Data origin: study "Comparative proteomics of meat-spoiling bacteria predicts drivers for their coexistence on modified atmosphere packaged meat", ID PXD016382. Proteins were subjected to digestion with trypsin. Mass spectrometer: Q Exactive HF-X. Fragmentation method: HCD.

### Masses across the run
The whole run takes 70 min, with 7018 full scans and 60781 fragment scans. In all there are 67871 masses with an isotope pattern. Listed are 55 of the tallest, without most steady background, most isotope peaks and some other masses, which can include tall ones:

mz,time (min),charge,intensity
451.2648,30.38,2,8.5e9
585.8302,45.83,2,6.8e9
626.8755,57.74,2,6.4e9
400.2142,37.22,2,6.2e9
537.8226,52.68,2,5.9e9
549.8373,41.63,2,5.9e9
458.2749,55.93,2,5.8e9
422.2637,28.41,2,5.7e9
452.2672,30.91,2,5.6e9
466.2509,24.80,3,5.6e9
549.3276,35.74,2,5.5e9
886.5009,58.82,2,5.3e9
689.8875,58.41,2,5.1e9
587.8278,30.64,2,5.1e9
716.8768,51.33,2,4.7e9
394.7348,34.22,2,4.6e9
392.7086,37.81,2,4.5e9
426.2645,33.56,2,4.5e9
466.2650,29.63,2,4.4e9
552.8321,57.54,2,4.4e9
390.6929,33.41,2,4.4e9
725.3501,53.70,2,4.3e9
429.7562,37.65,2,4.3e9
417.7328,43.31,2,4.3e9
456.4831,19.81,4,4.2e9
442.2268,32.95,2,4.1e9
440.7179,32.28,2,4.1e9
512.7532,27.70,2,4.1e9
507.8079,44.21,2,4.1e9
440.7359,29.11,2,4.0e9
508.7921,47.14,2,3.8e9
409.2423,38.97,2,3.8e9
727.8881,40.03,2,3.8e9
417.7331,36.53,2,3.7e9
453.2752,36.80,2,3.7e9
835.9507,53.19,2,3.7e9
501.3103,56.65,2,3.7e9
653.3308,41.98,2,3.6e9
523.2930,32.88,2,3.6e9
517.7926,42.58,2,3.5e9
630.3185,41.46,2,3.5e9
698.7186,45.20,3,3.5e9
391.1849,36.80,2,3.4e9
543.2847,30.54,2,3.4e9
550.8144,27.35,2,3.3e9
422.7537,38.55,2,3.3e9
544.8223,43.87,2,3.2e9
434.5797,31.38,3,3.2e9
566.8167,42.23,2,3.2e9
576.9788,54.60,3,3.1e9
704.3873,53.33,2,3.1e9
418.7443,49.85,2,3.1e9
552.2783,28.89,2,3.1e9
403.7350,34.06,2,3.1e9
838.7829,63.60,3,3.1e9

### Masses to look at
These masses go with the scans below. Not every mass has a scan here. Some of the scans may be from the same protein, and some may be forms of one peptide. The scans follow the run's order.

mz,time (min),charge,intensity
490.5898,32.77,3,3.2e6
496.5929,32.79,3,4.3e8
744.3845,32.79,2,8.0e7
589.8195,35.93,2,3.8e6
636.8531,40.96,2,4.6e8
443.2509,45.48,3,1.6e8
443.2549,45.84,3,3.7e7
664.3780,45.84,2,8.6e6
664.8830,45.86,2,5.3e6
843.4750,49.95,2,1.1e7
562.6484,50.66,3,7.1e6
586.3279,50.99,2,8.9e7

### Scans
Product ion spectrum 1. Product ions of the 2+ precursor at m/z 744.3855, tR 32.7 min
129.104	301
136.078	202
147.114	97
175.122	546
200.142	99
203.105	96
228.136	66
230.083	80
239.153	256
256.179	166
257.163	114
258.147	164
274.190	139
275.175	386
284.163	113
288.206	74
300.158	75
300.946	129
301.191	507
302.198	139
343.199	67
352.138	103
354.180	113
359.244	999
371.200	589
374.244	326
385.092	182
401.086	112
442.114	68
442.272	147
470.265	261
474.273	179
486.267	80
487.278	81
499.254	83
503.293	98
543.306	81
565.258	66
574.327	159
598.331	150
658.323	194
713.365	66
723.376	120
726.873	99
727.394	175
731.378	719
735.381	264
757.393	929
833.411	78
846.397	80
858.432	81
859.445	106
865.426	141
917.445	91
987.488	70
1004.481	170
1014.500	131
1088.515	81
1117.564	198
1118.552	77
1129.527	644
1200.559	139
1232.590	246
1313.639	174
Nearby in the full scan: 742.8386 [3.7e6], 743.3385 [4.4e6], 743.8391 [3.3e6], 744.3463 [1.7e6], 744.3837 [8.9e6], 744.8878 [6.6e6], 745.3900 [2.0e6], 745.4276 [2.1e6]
Call: VRDLSADQEDAIR
Confidence: 0.99
Fragment ions: 175.12 is y1, 288.21 is y2, 359.24 is y3, 474.27 is y4, 731.38 is y6, 846.40 is y7, 917.45 is y8, 1004.48 is y9, 1117.56 is y10, 1232.59 is y11, 256.18 is b2, 757.39 is b7, 1014.50 is b9, 1129.53 is b10, 565.26 is b10²⁺, 1200.56 is b11, 1313.64 is b12, 713.37 is y6-H2O, 239.15 is b2-NH3, 354.18 is b3-NH3, 735.38 is precursor-H2O²⁺, 300.16 is internal DAI

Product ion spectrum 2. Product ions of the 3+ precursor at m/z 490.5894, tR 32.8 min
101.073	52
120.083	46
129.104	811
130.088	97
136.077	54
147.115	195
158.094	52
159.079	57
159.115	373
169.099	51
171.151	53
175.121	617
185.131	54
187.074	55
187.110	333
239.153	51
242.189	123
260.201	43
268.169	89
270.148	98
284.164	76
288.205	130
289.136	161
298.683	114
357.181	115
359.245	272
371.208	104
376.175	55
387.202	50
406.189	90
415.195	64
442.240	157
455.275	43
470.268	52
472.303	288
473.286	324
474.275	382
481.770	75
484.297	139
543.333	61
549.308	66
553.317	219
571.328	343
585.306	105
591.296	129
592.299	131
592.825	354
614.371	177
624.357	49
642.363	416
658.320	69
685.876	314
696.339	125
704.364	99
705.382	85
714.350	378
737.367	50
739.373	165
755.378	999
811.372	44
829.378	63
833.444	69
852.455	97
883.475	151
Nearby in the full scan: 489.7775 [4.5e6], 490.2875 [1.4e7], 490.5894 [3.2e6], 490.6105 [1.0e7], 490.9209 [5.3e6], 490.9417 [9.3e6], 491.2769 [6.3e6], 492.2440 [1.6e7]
Call: not identified

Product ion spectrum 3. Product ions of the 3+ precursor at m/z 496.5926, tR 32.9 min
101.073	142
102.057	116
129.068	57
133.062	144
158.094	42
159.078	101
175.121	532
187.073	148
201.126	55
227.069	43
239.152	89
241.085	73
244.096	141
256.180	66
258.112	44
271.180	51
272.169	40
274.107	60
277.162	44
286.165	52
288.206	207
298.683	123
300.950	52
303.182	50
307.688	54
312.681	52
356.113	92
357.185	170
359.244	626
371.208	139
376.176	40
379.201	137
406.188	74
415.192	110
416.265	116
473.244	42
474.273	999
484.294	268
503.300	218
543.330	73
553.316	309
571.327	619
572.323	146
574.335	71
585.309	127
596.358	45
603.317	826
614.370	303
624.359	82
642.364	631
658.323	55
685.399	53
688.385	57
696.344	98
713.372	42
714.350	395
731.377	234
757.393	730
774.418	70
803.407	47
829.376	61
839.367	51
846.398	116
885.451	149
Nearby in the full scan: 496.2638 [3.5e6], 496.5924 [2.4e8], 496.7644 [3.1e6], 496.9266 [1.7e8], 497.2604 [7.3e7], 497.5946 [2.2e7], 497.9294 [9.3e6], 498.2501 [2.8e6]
Same neutral mass as scan 1, at another charge and at about the same time. Recurring here: that scan's b2, b7, y1, y2, y3, y4, y6 and y7.
Call: VRDLSADQEDAIR
Confidence: 0.99
Fragment ions: 175.12 is y1, 288.21 is y2, 359.24 is y3, 474.27 is y4, 603.32 is y5, 731.38 is y6, 846.40 is y7, 256.18 is b2, 371.21 is b3, 484.29 is b4, 571.33 is b5, 286.17 is b5²⁺, 642.36 is b6, 757.39 is b7, 379.20 is b7²⁺, 885.45 is b8, 158.09 is y1-NH3, 271.18 is y2-NH3, 585.31 is y5-H2O, 713.37 is y6-H2O, 714.35 is y6-NH3, 357.19 is y6-H2O²⁺, 829.38 is y7-NH3, 415.19 is y7-NH3²⁺, 239.15 is b2-NH3, 553.32 is b5-H2O, 277.16 is b5-H2O²⁺, 624.36 is b6-H2O, 312.68 is b6-H2O²⁺, 543.33 is a5, 614.37 is a6, 159.08 is internal SA, 187.07 is internal AD, 201.13 is internal LS, 244.10 is internal DQ, 258.11 is internal QE, 274.11 is internal SAD, 101.07 is imm. Q, 102.06 is imm. E
Apparently also in the isolation window: TNKEVLDNASLQR/3 at m/z 496.61, with 303.18 is y2, 416.27 is y3, 473.24 is b4, 503.30 is y4, 574.34 is y5, 685.40 is b6, 688.39 is y6, 803.41 is y7

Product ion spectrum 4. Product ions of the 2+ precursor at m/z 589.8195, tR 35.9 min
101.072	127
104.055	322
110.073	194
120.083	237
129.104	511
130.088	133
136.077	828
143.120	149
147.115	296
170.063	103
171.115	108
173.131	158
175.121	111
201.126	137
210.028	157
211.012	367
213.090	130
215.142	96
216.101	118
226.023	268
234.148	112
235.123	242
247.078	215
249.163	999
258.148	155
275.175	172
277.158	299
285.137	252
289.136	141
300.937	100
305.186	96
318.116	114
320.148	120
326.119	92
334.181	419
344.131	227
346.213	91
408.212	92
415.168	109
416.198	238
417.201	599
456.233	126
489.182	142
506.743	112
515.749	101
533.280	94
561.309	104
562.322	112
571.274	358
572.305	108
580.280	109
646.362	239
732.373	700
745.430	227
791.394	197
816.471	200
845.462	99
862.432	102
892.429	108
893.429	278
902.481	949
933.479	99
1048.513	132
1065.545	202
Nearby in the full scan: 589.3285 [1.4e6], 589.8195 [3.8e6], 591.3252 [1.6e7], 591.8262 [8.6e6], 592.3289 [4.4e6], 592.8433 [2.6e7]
Call: IYGIGNNTAQK
Confidence: 0.99
Fragment ions: 147.12 is y1, 275.18 is y2, 346.21 is y3, 561.31 is y5, 845.46 is y8, 902.48 is y9, 1065.55 is y10, 533.28 is y10²⁺, 277.16 is b2, 334.18 is b3, 732.37 is b7, 129.10 is y1-H2O, 130.09 is y1-NH3, 258.15 is y2-NH3, 1048.51 is y10-NH3, 249.16 is a2, 101.07 is imm. Q, 136.08 is imm. Y

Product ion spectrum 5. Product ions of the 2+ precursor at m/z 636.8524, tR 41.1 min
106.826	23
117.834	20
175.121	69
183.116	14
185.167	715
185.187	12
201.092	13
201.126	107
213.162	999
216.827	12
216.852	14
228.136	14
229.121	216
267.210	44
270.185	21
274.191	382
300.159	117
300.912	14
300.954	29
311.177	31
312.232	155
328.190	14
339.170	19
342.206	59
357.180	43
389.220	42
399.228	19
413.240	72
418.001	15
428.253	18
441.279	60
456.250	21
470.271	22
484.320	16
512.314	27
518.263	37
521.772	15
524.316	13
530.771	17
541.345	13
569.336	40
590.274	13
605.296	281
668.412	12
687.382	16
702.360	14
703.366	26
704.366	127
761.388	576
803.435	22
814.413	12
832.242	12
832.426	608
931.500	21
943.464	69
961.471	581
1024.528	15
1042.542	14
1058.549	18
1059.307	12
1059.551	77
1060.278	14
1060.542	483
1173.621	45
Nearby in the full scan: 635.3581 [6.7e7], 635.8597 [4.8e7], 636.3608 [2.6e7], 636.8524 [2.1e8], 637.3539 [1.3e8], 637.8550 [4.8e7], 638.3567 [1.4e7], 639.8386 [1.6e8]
Call: VLVEAGVSEDVR
Confidence: 0.99
Fragment ions: 175.12 is y1, 274.19 is y2, 389.22 is y3, 518.26 is y4, 605.30 is y5, 704.37 is y6, 761.39 is y7, 832.43 is y8, 961.47 is y9, 1060.54 is y10, 530.77 is y10²⁺, 1173.62 is y11, 213.16 is b2, 312.23 is b3, 441.28 is b4, 512.31 is b5, 569.34 is b6, 668.41 is b7, 814.41 is y8-H2O, 943.46 is y9-H2O, 521.77 is y10-H2O²⁺, 185.17 is a2, 484.32 is a5, 541.35 is a6, 201.13 is internal VE-CO, 228.14 is internal AGV, 229.12 is internal VE, 300.16 is internal VEA, 342.21 is internal LVE, 357.18 is internal VEAG

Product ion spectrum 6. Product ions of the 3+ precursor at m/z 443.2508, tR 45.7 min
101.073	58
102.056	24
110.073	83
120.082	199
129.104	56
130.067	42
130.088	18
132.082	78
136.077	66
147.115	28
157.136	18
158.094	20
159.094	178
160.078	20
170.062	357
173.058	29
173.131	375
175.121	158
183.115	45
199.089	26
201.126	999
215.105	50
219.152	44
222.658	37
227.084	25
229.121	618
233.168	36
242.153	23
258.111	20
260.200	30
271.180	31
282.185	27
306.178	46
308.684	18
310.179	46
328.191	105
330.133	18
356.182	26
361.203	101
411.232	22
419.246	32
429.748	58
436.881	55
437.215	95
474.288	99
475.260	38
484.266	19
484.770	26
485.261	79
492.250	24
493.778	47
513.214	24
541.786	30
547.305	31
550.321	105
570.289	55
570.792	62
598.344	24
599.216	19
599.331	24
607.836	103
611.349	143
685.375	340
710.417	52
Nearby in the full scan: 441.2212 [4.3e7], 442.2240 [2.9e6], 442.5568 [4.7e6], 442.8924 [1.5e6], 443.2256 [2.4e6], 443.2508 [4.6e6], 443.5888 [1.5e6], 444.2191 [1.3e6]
Call: LDLQLEGDLRR
Confidence: 0.90
Fragment ions: 175.12 is y1, 222.66 is y3²⁺, 308.68 is y5²⁺, 429.75 is y7²⁺, 493.78 is y8²⁺, 550.32 is y9²⁺, 607.84 is y10²⁺, 229.12 is b2, 158.09 is y1-NH3, 598.34 is y5-H2O, 599.33 is y5-NH3, 484.77 is y8-H2O²⁺, 485.26 is y8-NH3²⁺, 201.13 is a2, 173.06 is internal GD, 242.15 is internal LQ, 101.07 is imm. Q, 102.06 is imm. E

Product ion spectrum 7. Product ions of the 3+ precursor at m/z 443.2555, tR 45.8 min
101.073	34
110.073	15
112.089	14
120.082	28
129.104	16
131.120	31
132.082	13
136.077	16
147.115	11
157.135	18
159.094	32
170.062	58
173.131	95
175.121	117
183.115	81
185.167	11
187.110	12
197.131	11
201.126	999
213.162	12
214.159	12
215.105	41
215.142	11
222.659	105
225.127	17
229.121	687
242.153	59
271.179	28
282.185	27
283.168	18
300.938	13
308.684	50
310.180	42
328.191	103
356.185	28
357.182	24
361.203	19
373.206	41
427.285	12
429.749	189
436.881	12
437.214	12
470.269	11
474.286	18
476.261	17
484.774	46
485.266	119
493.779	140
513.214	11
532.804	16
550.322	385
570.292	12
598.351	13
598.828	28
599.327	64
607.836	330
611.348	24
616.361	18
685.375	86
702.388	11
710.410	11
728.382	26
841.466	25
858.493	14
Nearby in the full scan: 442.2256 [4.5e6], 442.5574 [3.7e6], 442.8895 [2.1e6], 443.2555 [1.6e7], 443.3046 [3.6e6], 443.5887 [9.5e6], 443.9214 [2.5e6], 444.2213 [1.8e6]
Same precursor as scan 6 and at about the same time. Recurring here: scan 6's b2, y1, y3²⁺, y5²⁺, y7²⁺, y8²⁺, y9²⁺ and y10²⁺.
Call: LDLQLEGDLRR
Confidence: 0.99
Fragment ions: 175.12 is y1, 222.66 is y3²⁺, 616.36 is y5, 308.68 is y5²⁺, 373.21 is y6²⁺, 858.49 is y7, 429.75 is y7²⁺, 493.78 is y8²⁺, 550.32 is y9²⁺, 607.84 is y10²⁺, 229.12 is b2, 470.27 is b4, 427.29 is y3-NH3, 598.35 is y5-H2O, 599.33 is y5-NH3, 728.38 is y6-NH3, 841.47 is y7-NH3, 484.77 is y8-H2O²⁺, 485.27 is y8-NH3²⁺, 598.83 is y10-H2O²⁺, 201.13 is a2, 214.16 is internal LQ-CO, 242.15 is internal LQ, 357.18 is internal DLQ, 101.07 is imm. Q, 112.09 is imm. R-NH3

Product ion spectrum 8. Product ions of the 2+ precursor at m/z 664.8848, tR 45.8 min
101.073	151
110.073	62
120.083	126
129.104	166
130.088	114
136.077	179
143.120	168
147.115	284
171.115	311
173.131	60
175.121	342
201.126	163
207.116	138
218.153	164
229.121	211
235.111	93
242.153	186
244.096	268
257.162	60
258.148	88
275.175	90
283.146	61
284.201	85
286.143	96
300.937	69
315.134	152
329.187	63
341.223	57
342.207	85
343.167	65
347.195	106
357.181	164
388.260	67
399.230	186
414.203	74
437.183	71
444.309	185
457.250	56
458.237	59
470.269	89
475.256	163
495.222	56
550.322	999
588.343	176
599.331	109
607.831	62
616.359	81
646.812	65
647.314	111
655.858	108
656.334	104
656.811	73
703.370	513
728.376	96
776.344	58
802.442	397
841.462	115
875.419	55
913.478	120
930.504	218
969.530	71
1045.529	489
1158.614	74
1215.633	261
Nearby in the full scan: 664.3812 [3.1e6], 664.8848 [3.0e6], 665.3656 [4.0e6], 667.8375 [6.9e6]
Call: LDLQLEGDLRR as its M+1 isotope
Confidence: 0.99
Fragment ions: 175.12 is y1, 444.31 is y3, 616.36 is y5, 550.32 is y9²⁺, 607.83 is y10²⁺, 229.12 is b2, 342.21 is b3, 470.27 is b4, 599.33 is y5-NH3, 728.38 is y6-NH3, 841.46 is y7-NH3, 969.53 is y8-NH3, 201.13 is a2, 655.86 is precursor-NH3²⁺, 286.14 is internal GDL, 357.18 is internal DLQ, 101.07 is imm. Q

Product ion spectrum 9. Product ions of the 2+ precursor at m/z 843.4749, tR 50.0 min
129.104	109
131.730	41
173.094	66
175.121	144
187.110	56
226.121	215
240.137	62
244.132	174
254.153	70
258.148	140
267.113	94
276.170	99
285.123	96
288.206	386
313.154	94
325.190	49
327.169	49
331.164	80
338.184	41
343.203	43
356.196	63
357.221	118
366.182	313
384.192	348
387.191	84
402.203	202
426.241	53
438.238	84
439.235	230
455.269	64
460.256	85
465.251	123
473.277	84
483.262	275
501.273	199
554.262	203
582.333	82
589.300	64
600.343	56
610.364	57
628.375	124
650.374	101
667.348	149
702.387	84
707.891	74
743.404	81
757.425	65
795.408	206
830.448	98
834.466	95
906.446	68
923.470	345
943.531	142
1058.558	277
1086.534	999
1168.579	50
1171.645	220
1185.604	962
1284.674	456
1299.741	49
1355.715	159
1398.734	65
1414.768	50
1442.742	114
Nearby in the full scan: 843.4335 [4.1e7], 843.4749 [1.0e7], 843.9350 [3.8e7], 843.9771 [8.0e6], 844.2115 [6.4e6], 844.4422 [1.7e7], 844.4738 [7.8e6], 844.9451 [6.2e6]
Call: ATVDKLDLQLEGDLR
Confidence: 0.90
Fragment ions: 175.12 is y1, 288.21 is y2, 460.26 is y4, 589.30 is y5, 702.39 is y6, 830.45 is y7, 943.53 is y8, 1058.56 is y9, 1171.65 is y10, 1299.74 is y11, 650.37 is y11²⁺, 1414.77 is y12, 707.89 is y12²⁺, 757.43 is y13²⁺, 173.09 is b2, 387.19 is b4, 628.38 is b6, 743.40 is b7, 1398.73 is b13, 254.15 is b3-H2O, 610.36 is b6-H2O, 834.47 is precursor-H2O²⁺, 343.20 is internal VDK
Apparently also in the isolation window: GSVSAVVYQQLDYTR/2 at m/z 843.44, with 244.13 is b3, 276.17 is y2, 331.16 is b4, 402.20 is b5, 439.24 is y3, 501.27 is b6, 554.26 is y4, 600.34 is b7, 667.35 is y5, 795.41 is y6, 923.47 is y7, 1086.53 is y8, 1185.60 is y9, 1284.67 is y10, 1355.72 is y11, 1442.74 is y12

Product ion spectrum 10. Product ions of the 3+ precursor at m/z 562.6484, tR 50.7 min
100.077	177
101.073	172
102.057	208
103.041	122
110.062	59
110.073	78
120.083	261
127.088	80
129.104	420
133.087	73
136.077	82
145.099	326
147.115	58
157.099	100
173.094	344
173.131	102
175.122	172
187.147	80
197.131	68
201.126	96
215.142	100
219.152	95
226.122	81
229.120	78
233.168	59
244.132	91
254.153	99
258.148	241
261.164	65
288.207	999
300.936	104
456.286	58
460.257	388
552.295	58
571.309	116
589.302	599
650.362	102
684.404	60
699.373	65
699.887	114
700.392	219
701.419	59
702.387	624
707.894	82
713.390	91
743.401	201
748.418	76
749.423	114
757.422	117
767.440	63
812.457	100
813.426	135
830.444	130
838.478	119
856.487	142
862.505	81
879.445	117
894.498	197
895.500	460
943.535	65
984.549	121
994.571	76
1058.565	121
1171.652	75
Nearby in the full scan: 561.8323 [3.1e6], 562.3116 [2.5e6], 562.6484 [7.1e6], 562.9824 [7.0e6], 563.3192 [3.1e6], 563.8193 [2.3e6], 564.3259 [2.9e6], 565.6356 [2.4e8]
The same neutral mass as scan 9, in a different charge state. Recurring here: that scan's y5, y6, y7, y8, y9, y10, y12²⁺ and y13²⁺.
Call: ATVDKLDLQLEGDLR
Confidence: 0.99
Fragment ions: 175.12 is y1, 288.21 is y2, 460.26 is y4, 589.30 is y5, 702.39 is y6, 830.44 is y7, 943.54 is y8, 1058.57 is y9, 1171.65 is y10, 707.89 is y12²⁺, 757.42 is y13²⁺, 173.09 is b2, 258.15 is b5²⁺, 743.40 is b7, 856.49 is b8, 984.55 is b9, 813.43 is y7-NH3, 699.37 is y12-NH3²⁺, 748.42 is y13-H2O²⁺, 254.15 is b3-H2O, 838.48 is b8-H2O, 145.10 is a2, 173.13 is internal TV-CO, 201.13 is internal TV, 229.12 is internal LD, 244.13 is internal DK, 456.29 is internal VDKL, 101.07 is imm. Q, 102.06 is imm. E

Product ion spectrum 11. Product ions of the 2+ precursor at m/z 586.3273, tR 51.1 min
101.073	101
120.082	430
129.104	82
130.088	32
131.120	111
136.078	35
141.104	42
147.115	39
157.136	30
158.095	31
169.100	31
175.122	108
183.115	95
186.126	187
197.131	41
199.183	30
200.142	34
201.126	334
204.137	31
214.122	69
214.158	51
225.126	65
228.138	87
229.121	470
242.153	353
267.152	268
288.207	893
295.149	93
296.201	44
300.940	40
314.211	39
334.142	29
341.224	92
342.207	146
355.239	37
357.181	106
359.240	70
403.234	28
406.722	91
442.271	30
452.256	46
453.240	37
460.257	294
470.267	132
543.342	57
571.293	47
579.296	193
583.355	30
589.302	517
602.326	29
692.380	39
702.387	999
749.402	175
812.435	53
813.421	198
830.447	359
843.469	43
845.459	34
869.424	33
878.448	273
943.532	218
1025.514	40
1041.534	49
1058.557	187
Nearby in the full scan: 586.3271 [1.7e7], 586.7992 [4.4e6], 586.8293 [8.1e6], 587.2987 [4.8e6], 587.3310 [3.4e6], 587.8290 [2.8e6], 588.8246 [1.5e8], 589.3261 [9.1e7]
Compared with scan 7, this peptide measures about 156.10 Da lighter. Recurring here: that scan's b2, b4 and y1. Moved by the same mass: that scan's y5 to 460.26 (y4 here), y7 to 702.39 (y6 here).
Call: LDLQLEGDLR
Confidence: 0.99
Fragment ions: 175.12 is y1, 288.21 is y2, 403.23 is y3, 460.26 is y4, 589.30 is y5, 702.39 is y6, 830.45 is y7, 943.53 is y8, 1058.56 is y9, 229.12 is b2, 342.21 is b3, 470.27 is b4, 583.36 is b5, 158.10 is y1-NH3, 571.29 is y5-H2O, 812.44 is y7-H2O, 813.42 is y7-NH3, 406.72 is y7-H2O²⁺, 1041.53 is y9-NH3, 452.26 is b4-H2O, 453.24 is b4-NH3, 201.13 is a2, 314.21 is a3, 442.27 is a4, 214.16 is internal LQ-CO, 242.15 is internal LQ, 355.24 is internal LQL, 357.18 is internal DLQ, 101.07 is imm. Q
Apparently also in the isolation window: FFEGLGYSPR/2 at m/z 586.80, with 295.15 is b2, 579.30 is y5, 692.38 is y6, 749.40 is y7, 878.45 is y8, 1025.51 is y9

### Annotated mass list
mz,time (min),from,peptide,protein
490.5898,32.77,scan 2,unknown,-
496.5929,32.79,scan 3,VRDLSADQEDAIR,rpsM
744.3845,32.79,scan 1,VRDLSADQEDAIR,rpsM
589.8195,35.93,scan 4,IYGIGNNTAQK,rpsM
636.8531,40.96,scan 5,VLVEAGVSEDVR,rpsM
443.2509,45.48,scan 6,LDLQLEGDLRR,rpsM
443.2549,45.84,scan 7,LDLQLEGDLRR,rpsM
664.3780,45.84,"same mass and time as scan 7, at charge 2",LDLQLEGDLRR,rpsM
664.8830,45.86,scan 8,LDLQLEGDLRR as its M+1 isotope,rpsM
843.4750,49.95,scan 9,ATVDKLDLQLEGDLR,rpsM
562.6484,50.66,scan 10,ATVDKLDLQLEGDLR,rpsM
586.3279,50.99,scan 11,LDLQLEGDLR,rpsM

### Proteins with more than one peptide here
- Scans 1, 3, 4, 5, 6, 7, 8, 9, 10 and 11: 6 peptides of Small ribosomal subunit protein uS13 (rpsM, A0AB35FZL1). These scans cover residues 22-73 of its 123 residues.